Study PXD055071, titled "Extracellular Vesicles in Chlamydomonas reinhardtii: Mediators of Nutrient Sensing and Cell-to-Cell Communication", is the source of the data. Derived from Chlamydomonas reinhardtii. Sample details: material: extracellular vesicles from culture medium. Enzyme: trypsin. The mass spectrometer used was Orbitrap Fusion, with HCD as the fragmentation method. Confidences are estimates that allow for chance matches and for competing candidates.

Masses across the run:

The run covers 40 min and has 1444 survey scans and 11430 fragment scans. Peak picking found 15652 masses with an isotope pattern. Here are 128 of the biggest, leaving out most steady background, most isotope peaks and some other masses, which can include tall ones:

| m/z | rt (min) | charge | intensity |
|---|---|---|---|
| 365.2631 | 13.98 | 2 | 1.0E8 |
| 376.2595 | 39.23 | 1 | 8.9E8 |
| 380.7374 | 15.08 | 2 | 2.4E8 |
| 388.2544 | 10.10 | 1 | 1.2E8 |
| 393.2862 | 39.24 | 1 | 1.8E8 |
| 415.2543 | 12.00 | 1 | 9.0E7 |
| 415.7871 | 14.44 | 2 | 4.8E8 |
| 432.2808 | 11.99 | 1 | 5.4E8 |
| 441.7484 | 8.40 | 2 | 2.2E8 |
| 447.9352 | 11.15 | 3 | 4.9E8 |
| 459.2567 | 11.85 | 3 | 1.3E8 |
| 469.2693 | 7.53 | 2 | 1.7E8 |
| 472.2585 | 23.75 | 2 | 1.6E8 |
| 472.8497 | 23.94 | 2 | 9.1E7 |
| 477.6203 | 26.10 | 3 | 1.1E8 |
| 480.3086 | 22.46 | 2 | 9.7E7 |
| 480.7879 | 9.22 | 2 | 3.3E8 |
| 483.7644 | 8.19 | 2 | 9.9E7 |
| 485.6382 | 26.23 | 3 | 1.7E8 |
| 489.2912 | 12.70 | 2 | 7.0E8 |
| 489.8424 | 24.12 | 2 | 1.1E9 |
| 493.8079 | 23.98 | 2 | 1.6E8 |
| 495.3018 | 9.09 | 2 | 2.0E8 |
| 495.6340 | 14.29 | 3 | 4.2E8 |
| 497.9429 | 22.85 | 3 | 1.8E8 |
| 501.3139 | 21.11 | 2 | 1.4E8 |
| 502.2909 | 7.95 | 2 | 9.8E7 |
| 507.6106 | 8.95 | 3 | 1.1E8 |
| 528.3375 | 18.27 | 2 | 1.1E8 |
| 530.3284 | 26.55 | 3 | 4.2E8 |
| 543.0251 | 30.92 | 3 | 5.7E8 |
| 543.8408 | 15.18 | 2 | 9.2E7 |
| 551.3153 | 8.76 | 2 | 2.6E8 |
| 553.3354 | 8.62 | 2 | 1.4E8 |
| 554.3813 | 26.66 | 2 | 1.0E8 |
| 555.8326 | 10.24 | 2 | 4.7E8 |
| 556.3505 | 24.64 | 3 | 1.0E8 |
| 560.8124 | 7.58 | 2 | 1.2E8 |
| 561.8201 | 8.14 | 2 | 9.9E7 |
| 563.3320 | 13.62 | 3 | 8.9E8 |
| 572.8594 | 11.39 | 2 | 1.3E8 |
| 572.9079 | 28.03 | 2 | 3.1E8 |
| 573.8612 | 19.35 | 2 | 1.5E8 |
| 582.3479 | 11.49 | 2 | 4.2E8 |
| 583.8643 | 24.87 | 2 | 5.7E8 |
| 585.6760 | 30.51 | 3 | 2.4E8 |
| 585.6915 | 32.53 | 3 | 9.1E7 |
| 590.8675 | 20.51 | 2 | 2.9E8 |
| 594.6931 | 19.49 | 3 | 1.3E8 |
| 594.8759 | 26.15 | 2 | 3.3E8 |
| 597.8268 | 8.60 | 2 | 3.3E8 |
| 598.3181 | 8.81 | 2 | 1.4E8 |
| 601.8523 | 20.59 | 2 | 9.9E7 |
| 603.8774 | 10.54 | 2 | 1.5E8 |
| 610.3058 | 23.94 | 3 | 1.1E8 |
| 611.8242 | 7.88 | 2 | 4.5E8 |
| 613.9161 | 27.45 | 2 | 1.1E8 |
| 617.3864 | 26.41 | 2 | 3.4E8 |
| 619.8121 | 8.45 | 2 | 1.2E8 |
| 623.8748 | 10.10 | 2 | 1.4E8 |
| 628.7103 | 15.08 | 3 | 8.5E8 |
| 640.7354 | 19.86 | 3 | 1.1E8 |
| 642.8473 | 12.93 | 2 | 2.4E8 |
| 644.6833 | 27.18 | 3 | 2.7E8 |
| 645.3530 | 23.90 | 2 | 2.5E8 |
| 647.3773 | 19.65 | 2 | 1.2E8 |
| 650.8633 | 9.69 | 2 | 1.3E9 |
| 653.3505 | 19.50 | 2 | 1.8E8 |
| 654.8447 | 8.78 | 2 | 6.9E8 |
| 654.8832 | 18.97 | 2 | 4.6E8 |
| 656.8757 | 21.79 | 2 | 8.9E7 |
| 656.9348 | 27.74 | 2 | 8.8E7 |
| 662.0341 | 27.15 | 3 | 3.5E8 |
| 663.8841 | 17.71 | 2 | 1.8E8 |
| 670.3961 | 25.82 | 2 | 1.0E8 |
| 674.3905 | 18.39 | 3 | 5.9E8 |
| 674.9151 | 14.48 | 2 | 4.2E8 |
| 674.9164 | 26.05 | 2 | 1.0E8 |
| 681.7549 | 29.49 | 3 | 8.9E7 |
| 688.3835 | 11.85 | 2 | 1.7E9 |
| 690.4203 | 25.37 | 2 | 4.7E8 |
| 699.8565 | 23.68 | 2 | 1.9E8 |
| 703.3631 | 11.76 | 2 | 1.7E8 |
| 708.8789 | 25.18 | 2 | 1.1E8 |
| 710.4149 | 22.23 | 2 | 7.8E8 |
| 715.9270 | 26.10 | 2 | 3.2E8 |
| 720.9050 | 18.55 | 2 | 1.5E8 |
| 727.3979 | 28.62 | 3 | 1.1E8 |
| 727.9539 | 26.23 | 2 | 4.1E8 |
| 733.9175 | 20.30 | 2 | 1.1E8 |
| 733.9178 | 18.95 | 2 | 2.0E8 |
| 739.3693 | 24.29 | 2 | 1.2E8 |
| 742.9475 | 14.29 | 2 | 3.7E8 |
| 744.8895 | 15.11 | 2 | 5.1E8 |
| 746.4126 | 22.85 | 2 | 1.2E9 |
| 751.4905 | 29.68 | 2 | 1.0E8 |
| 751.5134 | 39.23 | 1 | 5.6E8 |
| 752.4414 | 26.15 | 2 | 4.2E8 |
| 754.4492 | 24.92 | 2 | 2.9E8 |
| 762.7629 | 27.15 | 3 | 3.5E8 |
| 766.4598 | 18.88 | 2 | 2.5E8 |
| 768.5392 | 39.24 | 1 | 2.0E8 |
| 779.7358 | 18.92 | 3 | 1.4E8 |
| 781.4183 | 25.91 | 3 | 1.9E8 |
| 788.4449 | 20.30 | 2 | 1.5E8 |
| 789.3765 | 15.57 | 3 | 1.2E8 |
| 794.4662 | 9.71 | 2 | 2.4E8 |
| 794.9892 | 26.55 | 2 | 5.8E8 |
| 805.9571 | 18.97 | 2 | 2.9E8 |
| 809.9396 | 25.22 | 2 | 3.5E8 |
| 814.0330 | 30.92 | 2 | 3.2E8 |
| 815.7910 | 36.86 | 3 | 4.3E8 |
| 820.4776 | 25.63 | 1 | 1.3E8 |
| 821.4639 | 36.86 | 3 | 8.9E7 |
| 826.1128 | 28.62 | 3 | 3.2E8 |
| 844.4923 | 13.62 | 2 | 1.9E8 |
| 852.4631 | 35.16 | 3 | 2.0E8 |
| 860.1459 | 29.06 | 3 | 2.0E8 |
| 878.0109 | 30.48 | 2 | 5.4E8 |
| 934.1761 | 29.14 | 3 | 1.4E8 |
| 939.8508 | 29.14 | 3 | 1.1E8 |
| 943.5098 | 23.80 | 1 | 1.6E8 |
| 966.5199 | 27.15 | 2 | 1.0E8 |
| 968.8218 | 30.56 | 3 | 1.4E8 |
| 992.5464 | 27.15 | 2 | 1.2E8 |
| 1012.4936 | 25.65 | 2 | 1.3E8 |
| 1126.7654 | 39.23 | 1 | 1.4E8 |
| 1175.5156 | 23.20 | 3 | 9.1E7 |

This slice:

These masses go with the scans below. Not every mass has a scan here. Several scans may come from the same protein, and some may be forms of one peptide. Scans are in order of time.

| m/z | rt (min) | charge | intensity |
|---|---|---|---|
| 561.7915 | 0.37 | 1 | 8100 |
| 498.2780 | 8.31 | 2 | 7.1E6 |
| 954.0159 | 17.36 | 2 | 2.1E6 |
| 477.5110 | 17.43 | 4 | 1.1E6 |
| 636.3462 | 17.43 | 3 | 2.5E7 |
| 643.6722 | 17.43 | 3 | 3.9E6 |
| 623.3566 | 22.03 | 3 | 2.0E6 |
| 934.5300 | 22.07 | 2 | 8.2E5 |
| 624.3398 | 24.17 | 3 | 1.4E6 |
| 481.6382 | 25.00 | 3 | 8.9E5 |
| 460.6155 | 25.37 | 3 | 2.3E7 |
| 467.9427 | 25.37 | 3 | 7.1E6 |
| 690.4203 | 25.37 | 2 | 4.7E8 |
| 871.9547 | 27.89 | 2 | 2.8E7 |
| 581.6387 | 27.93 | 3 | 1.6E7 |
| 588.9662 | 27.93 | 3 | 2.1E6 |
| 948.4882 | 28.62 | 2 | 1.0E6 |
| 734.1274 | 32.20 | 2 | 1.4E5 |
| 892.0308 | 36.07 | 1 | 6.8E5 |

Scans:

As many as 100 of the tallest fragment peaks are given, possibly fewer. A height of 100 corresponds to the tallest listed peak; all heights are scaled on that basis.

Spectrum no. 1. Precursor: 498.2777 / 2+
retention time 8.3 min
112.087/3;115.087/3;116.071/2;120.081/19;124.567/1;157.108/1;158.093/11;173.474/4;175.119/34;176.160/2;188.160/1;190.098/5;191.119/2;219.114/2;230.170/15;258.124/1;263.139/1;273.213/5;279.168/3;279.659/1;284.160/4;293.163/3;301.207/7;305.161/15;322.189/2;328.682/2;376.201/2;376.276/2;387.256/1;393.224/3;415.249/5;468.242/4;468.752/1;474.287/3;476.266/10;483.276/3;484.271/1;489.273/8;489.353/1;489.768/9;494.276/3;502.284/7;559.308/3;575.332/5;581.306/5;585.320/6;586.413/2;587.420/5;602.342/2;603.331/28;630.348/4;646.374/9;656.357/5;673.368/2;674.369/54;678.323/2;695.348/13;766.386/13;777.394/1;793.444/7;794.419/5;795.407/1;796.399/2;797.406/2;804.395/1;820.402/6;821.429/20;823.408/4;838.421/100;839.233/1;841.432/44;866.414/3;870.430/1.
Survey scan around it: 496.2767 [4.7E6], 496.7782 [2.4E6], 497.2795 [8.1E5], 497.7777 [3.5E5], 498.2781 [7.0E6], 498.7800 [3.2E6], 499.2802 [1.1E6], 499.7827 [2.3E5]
Peptide: [+229.1629]-ANSTAFR, 0.95
Fragment matches: 175.119 = y1 | 322.189 = y2 | 393.224 = y3 | 494.276 = y4 | 581.306 = y5 | 695.348 = y6 | 301.207 = b1 | 415.249 = b2 | 502.284 = b3 | 603.331 = b4 | 674.369 = b5 | 821.429 = b6 | 157.108 = y1-H2O | 158.093 = y1-NH3 | 305.161 = y2-NH3 | 376.201 = y3-NH3 | 476.266 = y4-H2O | 678.323 = y6-NH3 | 484.271 = b3-H2O | 585.320 = b4-H2O | 656.357 = b5-H2O | 273.213 = a1 | 387.256 = a2 | 474.287 = a3 | 575.332 = a4 | 646.374 = a5 | 793.444 = a6 | 489.273 = p-H2O++ | 489.768 = p-NH3++ | 191.119 = int AF-CO | 219.114 = int AF | 112.087 = imm R-NH3 | 120.081 = imm F | 230.170 = whole tag

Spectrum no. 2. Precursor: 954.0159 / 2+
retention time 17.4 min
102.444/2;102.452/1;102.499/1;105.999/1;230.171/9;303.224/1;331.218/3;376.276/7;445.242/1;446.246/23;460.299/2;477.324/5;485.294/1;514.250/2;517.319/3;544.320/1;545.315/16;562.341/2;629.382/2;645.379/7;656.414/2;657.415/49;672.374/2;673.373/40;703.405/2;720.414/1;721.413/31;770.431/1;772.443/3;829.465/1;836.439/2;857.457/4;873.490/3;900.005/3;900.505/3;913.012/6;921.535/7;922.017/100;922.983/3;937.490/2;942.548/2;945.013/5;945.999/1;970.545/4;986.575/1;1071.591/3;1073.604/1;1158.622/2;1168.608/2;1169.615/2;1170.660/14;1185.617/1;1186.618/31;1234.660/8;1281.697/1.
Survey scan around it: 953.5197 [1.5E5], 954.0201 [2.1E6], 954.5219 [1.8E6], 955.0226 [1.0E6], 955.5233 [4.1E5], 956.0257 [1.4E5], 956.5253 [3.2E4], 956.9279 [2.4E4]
Peptide: [+229.1629]-TDVQPSLTDPM[+15.9949]TK[+229.1629], 0.99
Fragment matches: 376.276 = y1 | 477.324 = y2 | 721.413 = y4 | 836.439 = y5 | 937.490 = y6 | 1234.660 = y9 | 331.218 = b1 | 446.246 = b2 | 545.315 = b3 | 673.373 = b4 | 770.431 = b5 | 857.457 = b6 | 970.545 = b7 | 1071.591 = b8 | 1186.618 = b9 | 460.299 = y2-NH3 | 657.415 = y4-CH4SO | 703.405 = y4-H2O | 772.443 = y5-CH4SO | 873.490 = y6-CH4SO | 986.575 = y7-CH4SO | 1073.604 = y8-CH4SO | 1170.660 = y9-CH4SO | 1168.608 = b9-H2O | 303.224 = a1 | 517.319 = a3 | 645.379 = a4 | 829.465 = a6 | 942.548 = a7 | 1158.622 = a9 | 922.017 = p-CH4SO++ | 945.013 = p-H2O++ | 514.250 = int PSLTD | 230.171 = whole tag | 1169.615 = b9-H2O isotope

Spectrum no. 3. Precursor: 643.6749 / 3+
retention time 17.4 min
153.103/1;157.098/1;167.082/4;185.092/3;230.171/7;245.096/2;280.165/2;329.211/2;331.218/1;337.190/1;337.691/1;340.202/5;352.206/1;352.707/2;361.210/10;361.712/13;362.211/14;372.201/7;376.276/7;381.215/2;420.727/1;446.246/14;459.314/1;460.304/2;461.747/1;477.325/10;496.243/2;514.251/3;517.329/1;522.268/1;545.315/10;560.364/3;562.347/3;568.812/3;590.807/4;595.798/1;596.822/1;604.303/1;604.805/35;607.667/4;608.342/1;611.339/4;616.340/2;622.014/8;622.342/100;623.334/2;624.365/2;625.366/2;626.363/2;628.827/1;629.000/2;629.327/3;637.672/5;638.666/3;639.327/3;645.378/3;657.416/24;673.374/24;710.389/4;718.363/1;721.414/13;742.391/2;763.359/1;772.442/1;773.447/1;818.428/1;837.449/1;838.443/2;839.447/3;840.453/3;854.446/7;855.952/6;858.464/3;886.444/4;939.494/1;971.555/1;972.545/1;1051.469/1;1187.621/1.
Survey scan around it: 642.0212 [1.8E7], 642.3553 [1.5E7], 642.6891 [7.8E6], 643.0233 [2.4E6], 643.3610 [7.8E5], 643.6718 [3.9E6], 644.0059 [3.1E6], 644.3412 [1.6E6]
Against scan 2, this peptide measures about 21.99 Da heavier. Shared peaks include scan 2's b1, b2, b3, b4, y1, y2 and y4.
Peptide: [+229.1629]-TDVQPSLTDPM[+15.9949]TK[+229.1629] and a sodium ion in place of a proton (+21.982 Da), position not fixed by the fragments, 0.90
Fragment matches: 376.276 = y1 | 477.325 = y2 | 624.365 = y3 | 721.414 = y4 | 361.210 = y4++ | 628.827 = y9++ | 742.391 = y11++ | 331.218 = b1 | 446.246 = b2 | 545.315 = b3 | 673.374 = b4 | 459.314 = y2-H2O | 560.364 = y3-CH4SO | 657.416 = y4-CH4SO | 329.211 = y4-CH4SO++ | 352.206 = y4-H2O++ | 596.822 = y9-CH4SO++ | 710.389 = y11-CH4SO++ | 839.447 = b6-H2O | 645.378 = a4 | 622.342 = p-CH4SO+++ | 637.672 = p-H2O+++ | 230.171 = whole tag

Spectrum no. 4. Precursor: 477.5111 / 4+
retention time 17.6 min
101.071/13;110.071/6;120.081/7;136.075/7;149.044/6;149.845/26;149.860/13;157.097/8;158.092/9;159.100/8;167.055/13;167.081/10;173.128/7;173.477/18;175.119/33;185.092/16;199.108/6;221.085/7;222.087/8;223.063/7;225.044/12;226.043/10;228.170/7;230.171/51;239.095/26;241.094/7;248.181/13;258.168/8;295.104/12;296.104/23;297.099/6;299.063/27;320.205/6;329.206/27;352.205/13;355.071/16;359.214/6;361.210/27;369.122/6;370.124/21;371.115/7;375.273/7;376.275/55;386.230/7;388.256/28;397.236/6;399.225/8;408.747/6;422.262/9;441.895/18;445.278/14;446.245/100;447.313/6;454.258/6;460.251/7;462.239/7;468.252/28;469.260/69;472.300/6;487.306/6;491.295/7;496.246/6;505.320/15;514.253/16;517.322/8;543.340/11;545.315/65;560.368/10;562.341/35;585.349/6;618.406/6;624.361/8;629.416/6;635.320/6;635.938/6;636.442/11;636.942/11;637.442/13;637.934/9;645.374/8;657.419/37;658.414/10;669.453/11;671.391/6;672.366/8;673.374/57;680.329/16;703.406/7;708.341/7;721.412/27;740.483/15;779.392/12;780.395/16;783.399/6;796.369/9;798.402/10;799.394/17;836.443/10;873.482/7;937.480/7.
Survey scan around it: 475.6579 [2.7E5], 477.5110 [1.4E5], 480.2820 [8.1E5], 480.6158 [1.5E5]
Same neutral mass as scan 2, at another charge and at about the same time. The peaks in common include that scan's b2, b3, b4, y1, y4, y5 and y6.
Peptide: [+229.1629]-TDVQPSLTDPM[+15.9949]TK[+229.1629], 0.99
Fragment matches: 376.275 = y1 | 624.361 = y3 | 721.412 = y4 | 361.210 = y4++ | 836.443 = y5 | 937.480 = y6 | 446.245 = b2 | 545.315 = b3 | 673.374 = b4 | 657.419 = y4-CH4SO | 703.406 = y4-H2O | 352.205 = y4-H2O++ | 780.395 = y12-NH3++ | 517.322 = a3 | 645.374 = a4 | 399.225 = int PSLT | 514.253 = int PSLTD | 101.071 = imm Q | 230.171 = whole tag

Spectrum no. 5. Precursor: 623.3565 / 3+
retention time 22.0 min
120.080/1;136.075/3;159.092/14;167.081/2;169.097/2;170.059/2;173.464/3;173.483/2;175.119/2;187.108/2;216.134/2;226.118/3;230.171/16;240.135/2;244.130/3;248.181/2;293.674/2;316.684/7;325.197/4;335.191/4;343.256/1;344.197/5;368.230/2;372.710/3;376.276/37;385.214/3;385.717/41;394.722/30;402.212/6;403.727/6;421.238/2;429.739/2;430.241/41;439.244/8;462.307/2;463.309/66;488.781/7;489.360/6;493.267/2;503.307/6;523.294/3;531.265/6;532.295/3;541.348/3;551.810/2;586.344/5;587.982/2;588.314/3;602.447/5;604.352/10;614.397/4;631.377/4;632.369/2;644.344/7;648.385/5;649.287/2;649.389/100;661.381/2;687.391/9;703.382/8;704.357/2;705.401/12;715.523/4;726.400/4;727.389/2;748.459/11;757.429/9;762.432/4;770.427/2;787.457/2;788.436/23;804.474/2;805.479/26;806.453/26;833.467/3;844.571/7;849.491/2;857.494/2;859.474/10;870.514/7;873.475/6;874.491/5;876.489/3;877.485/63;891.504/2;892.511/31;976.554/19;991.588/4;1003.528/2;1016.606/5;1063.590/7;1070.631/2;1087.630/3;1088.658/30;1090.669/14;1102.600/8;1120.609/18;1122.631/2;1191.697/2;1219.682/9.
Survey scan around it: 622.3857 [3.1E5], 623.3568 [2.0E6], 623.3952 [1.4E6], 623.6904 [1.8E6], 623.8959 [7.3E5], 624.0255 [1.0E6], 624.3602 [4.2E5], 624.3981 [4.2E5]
Peptide: [+229.1629]-TATTTTAVSGVWSK[+229.1629], 0.99
Fragment matches: 376.276 = y1 | 463.309 = y2 | 649.389 = y3 | 325.197 = y3++ | 748.459 = y4 | 805.479 = y5 | 892.511 = y6 | 991.588 = y7 | 503.307 = b3 | 604.352 = b4 | 705.401 = b5 | 806.453 = b6 | 877.485 = b7 | 976.554 = b8 | 1063.590 = b9 | 1120.609 = b10 | 1219.682 = b11 | 631.377 = y3-H2O | 632.369 = y3-NH3 | 316.684 = y3-NH3++ | 523.294 = y8-NH3++ | 586.344 = b4-H2O | 687.391 = b5-H2O | 788.436 = b6-H2O | 859.474 = b7-H2O | 1102.600 = b10-H2O | 849.491 = a7 | 169.097 = int VS-H2O | 187.108 = int VS | 226.118 = int VSG-H2O | 244.130 = int VSG | 159.092 = imm W | 230.171 = whole tag

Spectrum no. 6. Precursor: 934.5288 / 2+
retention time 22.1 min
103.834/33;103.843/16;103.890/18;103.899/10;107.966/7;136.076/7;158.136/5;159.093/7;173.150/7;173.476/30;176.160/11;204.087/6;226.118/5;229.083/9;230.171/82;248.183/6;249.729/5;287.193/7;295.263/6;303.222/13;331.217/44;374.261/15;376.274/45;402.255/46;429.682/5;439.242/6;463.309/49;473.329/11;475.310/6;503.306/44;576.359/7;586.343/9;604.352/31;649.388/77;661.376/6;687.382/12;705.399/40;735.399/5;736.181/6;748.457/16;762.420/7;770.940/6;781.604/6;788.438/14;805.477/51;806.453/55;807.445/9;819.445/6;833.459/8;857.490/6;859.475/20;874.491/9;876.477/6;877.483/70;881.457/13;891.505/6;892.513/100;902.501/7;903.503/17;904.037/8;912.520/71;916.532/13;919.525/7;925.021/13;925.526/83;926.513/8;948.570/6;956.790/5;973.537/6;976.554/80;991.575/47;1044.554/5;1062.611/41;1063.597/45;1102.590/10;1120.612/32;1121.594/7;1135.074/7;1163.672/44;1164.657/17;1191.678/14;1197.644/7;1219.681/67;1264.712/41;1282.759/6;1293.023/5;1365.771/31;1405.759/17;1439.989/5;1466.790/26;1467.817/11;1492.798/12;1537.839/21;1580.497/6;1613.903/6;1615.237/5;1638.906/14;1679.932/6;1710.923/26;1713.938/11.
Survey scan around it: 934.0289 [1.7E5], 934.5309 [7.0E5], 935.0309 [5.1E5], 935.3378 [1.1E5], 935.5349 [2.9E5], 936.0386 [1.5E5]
Same neutral mass as scan 5, at another charge and at about the same time. Recurring here: that scan's b11, y1, y2, y3, y4, y5, y6 and y7.
Peptide: [+229.1629]-TATTTTAVSGVWSK[+229.1629], 0.99
Fragment matches: 376.274 = y1 | 463.309 = y2 | 649.388 = y3 | 748.457 = y4 | 805.477 = y5 | 892.513 = y6 | 991.575 = y7 | 1062.611 = y8 | 1163.672 = y9 | 1264.712 = y10 | 1365.771 = y11 | 1466.790 = y12 | 1537.839 = y13 | 331.217 = b1 | 402.255 = b2 | 503.306 = b3 | 604.352 = b4 | 705.399 = b5 | 806.453 = b6 | 877.483 = b7 | 976.554 = b8 | 1063.597 = b9 | 1120.612 = b10 | 1219.681 = b11 | 1405.759 = b12 | 1492.798 = b13 | 874.491 = y6-H2O | 586.343 = b4-H2O | 687.382 = b5-H2O | 788.438 = b6-H2O | 859.475 = b7-H2O | 1102.590 = b10-H2O | 303.222 = a1 | 374.261 = a2 | 475.310 = a3 | 576.359 = a4 | 1191.678 = a11 | 925.526 = p-H2O++ | 159.093 = imm W | 230.171 = whole tag

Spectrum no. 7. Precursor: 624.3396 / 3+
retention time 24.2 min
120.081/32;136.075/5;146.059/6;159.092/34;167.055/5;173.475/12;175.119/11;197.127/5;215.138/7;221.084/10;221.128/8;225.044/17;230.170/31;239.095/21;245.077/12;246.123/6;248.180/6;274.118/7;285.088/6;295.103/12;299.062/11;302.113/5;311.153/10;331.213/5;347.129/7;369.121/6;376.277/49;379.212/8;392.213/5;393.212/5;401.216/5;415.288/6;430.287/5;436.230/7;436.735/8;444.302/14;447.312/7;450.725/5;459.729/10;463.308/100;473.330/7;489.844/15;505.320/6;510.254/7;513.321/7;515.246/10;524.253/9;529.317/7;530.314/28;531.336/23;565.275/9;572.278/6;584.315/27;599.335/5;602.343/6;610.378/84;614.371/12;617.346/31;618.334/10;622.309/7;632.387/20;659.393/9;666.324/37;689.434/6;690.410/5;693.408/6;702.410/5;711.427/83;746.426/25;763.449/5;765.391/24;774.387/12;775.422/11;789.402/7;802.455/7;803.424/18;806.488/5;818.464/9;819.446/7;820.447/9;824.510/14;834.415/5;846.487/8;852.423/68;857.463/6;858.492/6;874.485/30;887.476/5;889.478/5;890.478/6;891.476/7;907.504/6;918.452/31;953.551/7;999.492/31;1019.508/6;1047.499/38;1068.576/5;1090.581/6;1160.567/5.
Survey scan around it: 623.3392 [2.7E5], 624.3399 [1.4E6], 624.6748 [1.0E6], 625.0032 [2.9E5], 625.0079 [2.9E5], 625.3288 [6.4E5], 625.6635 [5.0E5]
Peptide: K[+229.1629]GDSWDELTFSK[+229.1629], 0.95
Fragment matches: 376.277 = y1 | 463.308 = y2 | 610.378 = y3 | 711.427 = y4 | 824.510 = y5 | 953.551 = y6 | 1068.576 = y7 | 415.288 = b2 | 530.314 = b3 | 617.346 = b4 | 803.424 = b5 | 918.452 = b6 | 459.729 = b6++ | 1047.499 = b7 | 524.253 = b7++ | 1160.567 = b8 | 693.408 = y4-H2O | 599.335 = b4-H2O | 393.212 = b5-H2O++ | 450.725 = b6-H2O++ | 515.246 = b7-H2O++ | 572.278 = b8-NH3++ | 622.309 = b9-H2O++ | 1019.508 = a7 | 618.334 = p-H2O+++ | 197.127 = int LT-H2O | 215.138 = int LT | 245.077 = int DE | 246.123 = int SW-CO | 274.118 = int SW | 302.113 = int WD | 120.081 = imm F | 159.092 = imm W | 230.170 = whole tag

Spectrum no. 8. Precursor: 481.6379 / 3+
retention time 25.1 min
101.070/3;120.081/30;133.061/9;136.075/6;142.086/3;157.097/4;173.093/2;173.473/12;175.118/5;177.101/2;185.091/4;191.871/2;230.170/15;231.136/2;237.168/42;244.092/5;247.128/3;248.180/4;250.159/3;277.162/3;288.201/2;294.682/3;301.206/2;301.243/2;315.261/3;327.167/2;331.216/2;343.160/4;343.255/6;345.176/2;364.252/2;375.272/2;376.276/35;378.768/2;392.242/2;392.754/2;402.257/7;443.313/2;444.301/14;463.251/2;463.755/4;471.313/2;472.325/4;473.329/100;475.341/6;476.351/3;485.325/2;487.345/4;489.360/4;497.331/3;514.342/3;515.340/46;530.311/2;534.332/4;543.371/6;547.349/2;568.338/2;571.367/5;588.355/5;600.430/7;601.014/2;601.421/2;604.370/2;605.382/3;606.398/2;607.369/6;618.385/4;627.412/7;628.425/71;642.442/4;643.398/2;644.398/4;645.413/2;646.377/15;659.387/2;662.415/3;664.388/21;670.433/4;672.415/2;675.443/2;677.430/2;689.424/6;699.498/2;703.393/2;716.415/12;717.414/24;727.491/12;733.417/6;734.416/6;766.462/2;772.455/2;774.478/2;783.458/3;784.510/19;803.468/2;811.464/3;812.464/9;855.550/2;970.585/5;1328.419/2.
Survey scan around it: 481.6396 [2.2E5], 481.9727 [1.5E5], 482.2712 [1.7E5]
Peptide: [+229.1629]-LTAIVGADPK[+229.1629], 0.99
Fragment matches: 376.276 = y1 | 473.329 = y2 | 237.168 = y2++ | 588.355 = y3 | 294.682 = y3++ | 659.387 = y4 | 716.415 = y5 | 343.255 = b1 | 444.301 = b2 | 515.340 = b3 | 628.425 = b4 | 727.491 = b5 | 784.510 = b6 | 855.550 = b7 | 970.585 = b8 | 497.331 = b3-H2O | 315.261 = a1 | 487.345 = a3 | 600.430 = a4 | 699.498 = a5 | 157.097 = int VG | 173.093 = int TA | 244.092 = int GAD | 343.160 = int VGAD | 230.170 = whole tag

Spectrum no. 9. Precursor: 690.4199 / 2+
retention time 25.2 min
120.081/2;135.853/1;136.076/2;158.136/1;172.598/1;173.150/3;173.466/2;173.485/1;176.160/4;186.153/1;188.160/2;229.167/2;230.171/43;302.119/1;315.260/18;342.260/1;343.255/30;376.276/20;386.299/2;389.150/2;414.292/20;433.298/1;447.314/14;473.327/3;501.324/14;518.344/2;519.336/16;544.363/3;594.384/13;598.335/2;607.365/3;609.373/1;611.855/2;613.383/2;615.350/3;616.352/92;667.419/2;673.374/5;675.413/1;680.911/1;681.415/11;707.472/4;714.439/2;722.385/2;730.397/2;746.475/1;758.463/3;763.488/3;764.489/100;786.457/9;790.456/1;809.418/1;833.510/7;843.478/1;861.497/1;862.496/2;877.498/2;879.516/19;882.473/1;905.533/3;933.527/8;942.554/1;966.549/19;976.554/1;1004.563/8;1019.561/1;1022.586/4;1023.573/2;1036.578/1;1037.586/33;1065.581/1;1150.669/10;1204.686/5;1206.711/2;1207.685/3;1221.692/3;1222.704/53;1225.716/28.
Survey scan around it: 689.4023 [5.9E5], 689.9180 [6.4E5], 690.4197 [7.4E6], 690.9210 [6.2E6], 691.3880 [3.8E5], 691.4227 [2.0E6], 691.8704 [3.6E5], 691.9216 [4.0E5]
Peptide: [+229.1629]-IASDGLFAK[+229.1629], 0.99
Fragment matches: 376.276 = y1 | 447.314 = y2 | 594.384 = y3 | 707.472 = y4 | 764.489 = y5 | 879.516 = y6 | 966.549 = y7 | 1037.586 = y8 | 343.255 = b1 | 414.292 = b2 | 501.324 = b3 | 616.352 = b4 | 673.374 = b5 | 786.457 = b6 | 933.527 = b7 | 1004.563 = b8 | 861.497 = y6-H2O | 862.496 = y6-NH3 | 598.335 = b4-H2O | 315.260 = a1 | 386.299 = a2 | 473.327 = a3 | 758.463 = a6 | 905.533 = a7 | 681.415 = p-H2O++ | 120.081 = imm F | 230.171 = whole tag

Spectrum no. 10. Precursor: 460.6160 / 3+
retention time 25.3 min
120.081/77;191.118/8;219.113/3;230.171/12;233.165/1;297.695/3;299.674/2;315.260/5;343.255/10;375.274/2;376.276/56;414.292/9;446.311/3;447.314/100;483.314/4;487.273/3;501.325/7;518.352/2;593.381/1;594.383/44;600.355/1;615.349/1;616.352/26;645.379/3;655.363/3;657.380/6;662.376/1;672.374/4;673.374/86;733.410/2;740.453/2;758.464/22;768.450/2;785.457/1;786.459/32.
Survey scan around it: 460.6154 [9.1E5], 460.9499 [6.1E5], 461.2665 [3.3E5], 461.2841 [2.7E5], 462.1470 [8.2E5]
Same neutral mass as scan 9, in a different charge state and at about the same time. Recurring here: that scan's b2, b3, b4, b5, b6, y1, y2 and y3.
Peptide: [+229.1629]-IASDGLFAK[+229.1629], 0.99
Fragment matches: 376.276 = y1 | 447.314 = y2 | 594.383 = y3 | 297.695 = y3++ | 343.255 = b1 | 414.292 = b2 | 501.325 = b3 | 616.352 = b4 | 673.374 = b5 | 786.459 = b6 | 483.314 = b3-H2O | 655.363 = b5-H2O | 768.450 = b6-H2O | 315.260 = a1 | 645.379 = a5 | 758.464 = a6 | 191.118 = int FA-CO | 219.113 = int FA | 120.081 = imm F | 230.171 = whole tag

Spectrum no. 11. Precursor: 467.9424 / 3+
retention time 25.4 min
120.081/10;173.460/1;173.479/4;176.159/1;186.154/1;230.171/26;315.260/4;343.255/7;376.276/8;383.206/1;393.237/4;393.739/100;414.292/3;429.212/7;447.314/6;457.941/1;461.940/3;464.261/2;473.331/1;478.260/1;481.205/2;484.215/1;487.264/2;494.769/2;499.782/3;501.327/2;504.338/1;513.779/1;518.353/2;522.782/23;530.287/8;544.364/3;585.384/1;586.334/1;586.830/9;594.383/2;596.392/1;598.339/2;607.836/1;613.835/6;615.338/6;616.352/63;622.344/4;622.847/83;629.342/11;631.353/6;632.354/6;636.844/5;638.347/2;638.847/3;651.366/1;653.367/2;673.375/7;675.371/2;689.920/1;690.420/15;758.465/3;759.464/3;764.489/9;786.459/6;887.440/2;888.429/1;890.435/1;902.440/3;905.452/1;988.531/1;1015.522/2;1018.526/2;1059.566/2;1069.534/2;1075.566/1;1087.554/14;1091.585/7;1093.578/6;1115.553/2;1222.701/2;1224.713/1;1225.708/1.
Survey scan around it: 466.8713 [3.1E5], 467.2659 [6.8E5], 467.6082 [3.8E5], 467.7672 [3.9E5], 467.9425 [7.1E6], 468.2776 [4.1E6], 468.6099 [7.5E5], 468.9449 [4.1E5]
Peptide: unknown

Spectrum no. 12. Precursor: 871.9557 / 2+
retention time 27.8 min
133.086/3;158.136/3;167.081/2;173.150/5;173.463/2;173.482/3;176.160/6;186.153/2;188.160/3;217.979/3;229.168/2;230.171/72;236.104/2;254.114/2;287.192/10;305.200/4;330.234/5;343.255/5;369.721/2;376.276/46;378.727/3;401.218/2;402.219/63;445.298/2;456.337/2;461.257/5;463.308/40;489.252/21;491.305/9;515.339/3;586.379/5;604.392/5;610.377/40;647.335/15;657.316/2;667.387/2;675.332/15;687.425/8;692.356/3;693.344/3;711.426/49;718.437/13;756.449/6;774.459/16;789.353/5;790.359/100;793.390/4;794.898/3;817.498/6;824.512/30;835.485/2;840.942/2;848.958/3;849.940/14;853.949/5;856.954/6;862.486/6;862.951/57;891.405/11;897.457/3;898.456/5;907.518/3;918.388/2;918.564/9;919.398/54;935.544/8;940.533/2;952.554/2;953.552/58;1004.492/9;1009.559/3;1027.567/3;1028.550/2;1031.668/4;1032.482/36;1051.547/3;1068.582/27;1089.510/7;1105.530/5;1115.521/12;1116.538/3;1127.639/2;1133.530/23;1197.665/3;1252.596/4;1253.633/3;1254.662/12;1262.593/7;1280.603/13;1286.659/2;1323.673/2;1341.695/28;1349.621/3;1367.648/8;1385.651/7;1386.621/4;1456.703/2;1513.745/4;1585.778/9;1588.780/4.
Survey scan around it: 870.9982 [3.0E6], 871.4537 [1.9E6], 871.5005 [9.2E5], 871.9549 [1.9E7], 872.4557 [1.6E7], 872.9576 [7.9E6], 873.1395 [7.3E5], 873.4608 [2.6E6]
Compared with scan 7, the neutral mass is about 128.10 Da lighter. Shared peaks include scan 7's y1, y2, y3, y4, y5, y6 and y7. Moved by the same mass: scan 7's b2 to 287.192 (b1 here), b3 to 402.219 (b2 here), b4 to 489.252 (b3 here), b5 to 675.332 (b4 here), b6 to 790.359 (b5 here).
Peptide: [+229.1629]-GDSWDELTFSK[+229.1629], 0.99
Fragment matches: 376.276 = y1 | 463.308 = y2 | 610.377 = y3 | 711.426 = y4 | 824.512 = y5 | 953.552 = y6 | 1068.582 = y7 | 1254.662 = y8 | 1341.695 = y9 | 287.192 = b1 | 402.219 = b2 | 489.252 = b3 | 675.332 = b4 | 790.359 = b5 | 919.398 = b6 | 1032.482 = b7 | 1133.530 = b8 | 1280.603 = b9 | 445.298 = y2-H2O | 935.544 = y6-H2O | 1051.547 = y7-NH3 | 1323.673 = y9-H2O | 657.316 = b4-H2O | 1115.521 = b8-H2O | 1262.593 = b9-H2O | 1349.621 = b10-H2O | 461.257 = a3 | 647.335 = a4 | 891.405 = a6 | 1004.492 = a7 | 862.951 = p-H2O++ | 230.171 = whole tag

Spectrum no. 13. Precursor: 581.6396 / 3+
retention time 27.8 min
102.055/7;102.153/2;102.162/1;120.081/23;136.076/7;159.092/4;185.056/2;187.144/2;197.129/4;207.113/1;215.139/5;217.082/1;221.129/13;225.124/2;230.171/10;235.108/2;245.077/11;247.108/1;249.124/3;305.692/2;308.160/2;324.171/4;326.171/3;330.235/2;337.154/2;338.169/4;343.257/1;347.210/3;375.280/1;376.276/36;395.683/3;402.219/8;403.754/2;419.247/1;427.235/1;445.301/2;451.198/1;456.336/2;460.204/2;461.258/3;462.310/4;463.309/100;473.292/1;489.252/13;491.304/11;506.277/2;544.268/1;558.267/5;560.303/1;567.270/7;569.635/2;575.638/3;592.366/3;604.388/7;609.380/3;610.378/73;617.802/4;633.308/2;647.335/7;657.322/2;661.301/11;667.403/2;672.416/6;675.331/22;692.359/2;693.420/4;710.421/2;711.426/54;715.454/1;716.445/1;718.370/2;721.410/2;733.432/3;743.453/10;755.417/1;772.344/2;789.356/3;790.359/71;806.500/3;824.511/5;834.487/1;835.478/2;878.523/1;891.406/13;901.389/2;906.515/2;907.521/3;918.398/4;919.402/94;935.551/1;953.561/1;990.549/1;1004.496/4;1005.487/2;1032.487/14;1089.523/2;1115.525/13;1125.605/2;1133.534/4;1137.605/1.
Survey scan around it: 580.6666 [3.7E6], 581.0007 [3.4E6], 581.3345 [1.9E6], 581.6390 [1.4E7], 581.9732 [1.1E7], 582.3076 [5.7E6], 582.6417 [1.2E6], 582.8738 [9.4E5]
The same neutral mass as scan 12, in a different charge state and at about the same time. Shared peaks include scan 12's b7, b8, y1, y2, y3, y4, y5 and y6.
Peptide: [+229.1629]-GDSWDELTFSK[+229.1629], 0.99
Fragment matches: 376.276 = y1 | 463.309 = y2 | 610.378 = y3 | 305.692 = y3++ | 711.426 = y4 | 824.511 = y5 | 953.561 = y6 | 402.219 = b2 | 489.252 = b3 | 675.331 = b4 | 790.359 = b5 | 919.402 = b6 | 1032.487 = b7 | 1133.534 = b8 | 445.301 = y2-H2O | 592.366 = y3-H2O | 693.420 = y4-H2O | 347.210 = y4-H2O++ | 806.500 = y5-H2O | 403.754 = y5-H2O++ | 657.322 = b4-H2O | 772.344 = b5-H2O | 901.389 = b6-H2O | 1115.525 = b8-H2O | 461.258 = a3 | 647.335 = a4 | 891.406 = a6 | 1004.496 = a7 | 575.638 = p-H2O+++ | 187.144 = int LT-CO | 197.129 = int LT-H2O | 207.113 = int FS-CO | 215.139 = int LT | 217.082 = int DE-CO | 221.129 = int TF-CO | 235.108 = int FS | 245.077 = int DE | 249.124 = int TF | 102.055 = imm E | 120.081 = imm F | 159.092 = imm W | 230.171 = whole tag

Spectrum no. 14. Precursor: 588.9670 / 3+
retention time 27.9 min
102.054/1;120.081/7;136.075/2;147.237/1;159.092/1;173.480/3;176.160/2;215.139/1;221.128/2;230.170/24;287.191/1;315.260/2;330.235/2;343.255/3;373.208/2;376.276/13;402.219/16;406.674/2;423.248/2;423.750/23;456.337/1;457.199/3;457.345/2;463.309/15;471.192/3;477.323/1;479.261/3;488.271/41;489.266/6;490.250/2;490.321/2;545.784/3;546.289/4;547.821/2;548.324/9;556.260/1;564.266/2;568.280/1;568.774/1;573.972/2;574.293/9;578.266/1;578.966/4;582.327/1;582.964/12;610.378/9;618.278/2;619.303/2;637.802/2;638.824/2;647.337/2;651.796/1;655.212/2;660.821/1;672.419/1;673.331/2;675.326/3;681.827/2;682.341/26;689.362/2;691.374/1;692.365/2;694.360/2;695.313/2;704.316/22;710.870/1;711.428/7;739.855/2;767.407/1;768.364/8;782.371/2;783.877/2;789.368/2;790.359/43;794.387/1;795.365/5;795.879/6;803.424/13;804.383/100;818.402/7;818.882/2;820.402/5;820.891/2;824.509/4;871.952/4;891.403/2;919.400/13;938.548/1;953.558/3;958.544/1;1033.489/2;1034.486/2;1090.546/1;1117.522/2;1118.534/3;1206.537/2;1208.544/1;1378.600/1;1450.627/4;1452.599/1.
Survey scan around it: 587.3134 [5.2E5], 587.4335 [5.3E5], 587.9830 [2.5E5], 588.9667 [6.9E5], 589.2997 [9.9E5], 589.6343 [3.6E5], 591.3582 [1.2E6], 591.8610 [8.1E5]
Compared with scan 13, this peptide measures about 21.98 Da heavier. Shared peaks include that scan's b2, b4, b5, y1, y2, y3, y4 and y5.
Peptide: [+229.1629]-GDSWDELTFSK[+229.1629] and a sodium ion in place of a proton (+21.982 Da), position not fixed by the fragments, 0.90
Fragment matches: 376.276 = y1 | 463.309 = y2 | 610.378 = y3 | 711.428 = y4 | 824.509 = y5 | 488.271 = y6++ | 545.784 = y7++ | 638.824 = y8++ | 682.341 = y9++ | 739.855 = y10++ | 287.191 = b1 | 402.219 = b2 | 675.326 = b4 | 790.359 = b5 | 479.261 = y6-H2O++ | 673.331 = y9-H2O++ | 647.337 = a4 | 582.964 = p-H2O+++ | 120.081 = imm F | 159.092 = imm W | 230.170 = whole tag | 546.289 = y7++ isotope

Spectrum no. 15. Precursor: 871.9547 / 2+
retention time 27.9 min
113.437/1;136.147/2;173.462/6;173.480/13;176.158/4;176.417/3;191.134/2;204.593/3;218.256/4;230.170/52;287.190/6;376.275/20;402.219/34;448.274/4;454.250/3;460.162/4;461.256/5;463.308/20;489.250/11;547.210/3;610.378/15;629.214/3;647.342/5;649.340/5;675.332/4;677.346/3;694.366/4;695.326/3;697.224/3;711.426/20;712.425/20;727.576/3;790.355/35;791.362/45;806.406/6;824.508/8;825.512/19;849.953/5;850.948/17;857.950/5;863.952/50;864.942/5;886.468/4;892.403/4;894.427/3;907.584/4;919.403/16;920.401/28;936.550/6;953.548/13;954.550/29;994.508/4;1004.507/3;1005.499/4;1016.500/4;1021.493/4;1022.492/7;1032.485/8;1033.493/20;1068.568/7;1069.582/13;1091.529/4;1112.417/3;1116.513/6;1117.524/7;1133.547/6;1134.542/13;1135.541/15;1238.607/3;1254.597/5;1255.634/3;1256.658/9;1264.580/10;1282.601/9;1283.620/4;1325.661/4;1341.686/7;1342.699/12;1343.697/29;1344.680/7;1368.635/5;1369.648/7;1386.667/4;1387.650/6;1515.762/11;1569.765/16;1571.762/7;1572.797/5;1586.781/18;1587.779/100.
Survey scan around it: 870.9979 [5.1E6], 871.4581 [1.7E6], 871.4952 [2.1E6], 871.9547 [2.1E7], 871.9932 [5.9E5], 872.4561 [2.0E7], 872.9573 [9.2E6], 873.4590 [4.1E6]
The same precursor as scan 12 and at about the same time. Recurring here: that scan's y1, y2, y3, y4, y5, y6, y7 and y9.
Peptide: [+229.1629]-GDSWDELTFSK[+229.1629], 0.99
Fragment matches: 376.275 = y1 | 463.308 = y2 | 610.378 = y3 | 711.426 = y4 | 824.508 = y5 | 953.548 = y6 | 1068.568 = y7 | 1341.686 = y9 | 287.190 = b1 | 402.219 = b2 | 489.250 = b3 | 675.332 = b4 | 790.355 = b5 | 919.403 = b6 | 1032.485 = b7 | 1133.547 = b8 | 461.256 = a3 | 230.170 = whole tag

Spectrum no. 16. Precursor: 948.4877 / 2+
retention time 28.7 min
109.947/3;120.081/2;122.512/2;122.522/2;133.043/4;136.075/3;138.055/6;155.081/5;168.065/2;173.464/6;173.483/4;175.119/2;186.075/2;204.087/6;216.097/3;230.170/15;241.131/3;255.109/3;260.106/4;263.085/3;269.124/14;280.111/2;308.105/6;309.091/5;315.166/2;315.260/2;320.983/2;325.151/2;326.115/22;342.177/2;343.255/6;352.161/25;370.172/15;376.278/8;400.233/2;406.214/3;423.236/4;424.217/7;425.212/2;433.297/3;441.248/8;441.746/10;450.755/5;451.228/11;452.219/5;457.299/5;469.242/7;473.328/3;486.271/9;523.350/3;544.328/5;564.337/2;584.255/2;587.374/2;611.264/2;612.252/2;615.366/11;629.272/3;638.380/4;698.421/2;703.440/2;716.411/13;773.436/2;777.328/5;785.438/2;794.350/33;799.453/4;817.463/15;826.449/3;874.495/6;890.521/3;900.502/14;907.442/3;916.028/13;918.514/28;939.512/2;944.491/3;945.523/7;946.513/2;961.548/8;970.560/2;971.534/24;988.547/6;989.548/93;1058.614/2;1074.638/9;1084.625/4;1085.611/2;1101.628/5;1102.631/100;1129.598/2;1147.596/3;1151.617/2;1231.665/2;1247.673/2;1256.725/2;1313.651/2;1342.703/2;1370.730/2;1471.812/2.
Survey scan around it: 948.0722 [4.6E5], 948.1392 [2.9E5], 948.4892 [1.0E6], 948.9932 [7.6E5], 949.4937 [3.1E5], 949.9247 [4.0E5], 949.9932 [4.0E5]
Peptide: [+229.1629]-INSATTTALPGNTVC[+57.0215]F, 0.99
Fragment matches: 326.115 = y2 | 794.350 = y7 | 907.442 = y8 | 343.255 = b1 | 457.299 = b2 | 544.328 = b3 | 615.366 = b4 | 716.411 = b5 | 817.463 = b6 | 918.514 = b7 | 989.548 = b8 | 1102.631 = b9 | 1256.725 = b11 | 1370.730 = b12 | 1471.812 = b13 | 308.105 = y2-H2O | 777.328 = y7-NH3 | 799.453 = b6-H2O | 900.502 = b7-H2O | 971.534 = b8-H2O | 1084.625 = b9-H2O | 1085.611 = b9-NH3 | 315.260 = a1 | 587.374 = a4 | 890.521 = a7 | 961.548 = a8 | 1074.638 = a9 | 155.081 = int PG | 216.097 = int NT | 260.106 = int VC[+57.0215] | 269.124 = int PGN | 315.166 = int NTV | 370.172 = int PGNT | 469.242 = int PGNTV | 629.272 = int PGNTVC[+57.0215] | 120.081 = imm F | 133.043 = imm C(cam) | 230.170 = whole tag

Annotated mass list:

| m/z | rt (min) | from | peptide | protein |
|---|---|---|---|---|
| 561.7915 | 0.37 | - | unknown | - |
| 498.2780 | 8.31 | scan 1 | [+229.1629]-ANSTAFR | Pherophorin domain-containing protein (A0A2K3DD77) |
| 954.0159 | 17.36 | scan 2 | [+229.1629]-TDVQPSLTDPM[+15.9949]TK[+229.1629] | Hydroxyproline-rich cell wall protein (A0A2K3CSD7) |
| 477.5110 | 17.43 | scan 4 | [+229.1629]-TDVQPSLTDPM[+15.9949]TK[+229.1629] | Hydroxyproline-rich cell wall protein (A0A2K3CSD7) |
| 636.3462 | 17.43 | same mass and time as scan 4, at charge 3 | [+229.1629]-TDVQPSLTDPM[+15.9949]TK[+229.1629] | Hydroxyproline-rich cell wall protein (A0A2K3CSD7) |
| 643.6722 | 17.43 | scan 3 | [+229.1629]-TDVQPSLTDPM[+15.9949]TK[+229.1629] with a sodium ion in place of a proton (+21.982 Da) (unlocalised) | Hydroxyproline-rich cell wall protein (A0A2K3CSD7) |
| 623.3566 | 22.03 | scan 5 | [+229.1629]-TATTTTAVSGVWSK[+229.1629] | Pherophorin domain-containing protein (A0A2K3DD77) |
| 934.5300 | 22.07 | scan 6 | [+229.1629]-TATTTTAVSGVWSK[+229.1629] | Pherophorin domain-containing protein (A0A2K3DD77) |
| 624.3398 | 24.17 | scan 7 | K[+229.1629]GDSWDELTFSK[+229.1629] | Pherophorin domain-containing protein (A0A2K3DD77) |
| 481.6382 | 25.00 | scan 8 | [+229.1629]-LTAIVGADPK[+229.1629] | Hydroxyproline-rich cell wall protein (A0A2K3CSD7) |
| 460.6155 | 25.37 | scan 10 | [+229.1629]-IASDGLFAK[+229.1629] | Hydroxyproline-rich cell wall protein (A0A2K3CSD7) |
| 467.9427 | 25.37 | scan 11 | unknown | - |
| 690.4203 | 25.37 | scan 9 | [+229.1629]-IASDGLFAK[+229.1629] | Hydroxyproline-rich cell wall protein (A0A2K3CSD7) |
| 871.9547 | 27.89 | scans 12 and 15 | [+229.1629]-GDSWDELTFSK[+229.1629] | Pherophorin domain-containing protein (A0A2K3DD77) |
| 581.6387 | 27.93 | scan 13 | [+229.1629]-GDSWDELTFSK[+229.1629] | Pherophorin domain-containing protein (A0A2K3DD77) |
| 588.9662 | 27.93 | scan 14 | [+229.1629]-GDSWDELTFSK[+229.1629] with a sodium ion in place of a proton (+21.982 Da) (unlocalised) | Pherophorin domain-containing protein (A0A2K3DD77) |
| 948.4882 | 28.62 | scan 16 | [+229.1629]-INSATTTALPGNTVC[+57.0215]F | Pherophorin domain-containing protein (A0A2K3DD77) |
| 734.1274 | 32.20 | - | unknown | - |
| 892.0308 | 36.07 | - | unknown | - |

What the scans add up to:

- Scans 1, 5, 6, 7, 12, 13, 14, 15 and 16: 5 peptides of Pherophorin domain-containing protein (CHLRE_09g396100v5, A0A2K3DD77). These scans cover residues 33-55 and 95-120 of its 175 residues.
- Scans 2, 3, 4, 8, 9 and 10: 3 peptides of Hydroxyproline-rich cell wall protein (CHLRE_16g693600v5, A0A2K3CSD7). These scans cover residues 54-66, 120-129 and 145-153 of its 385 residues.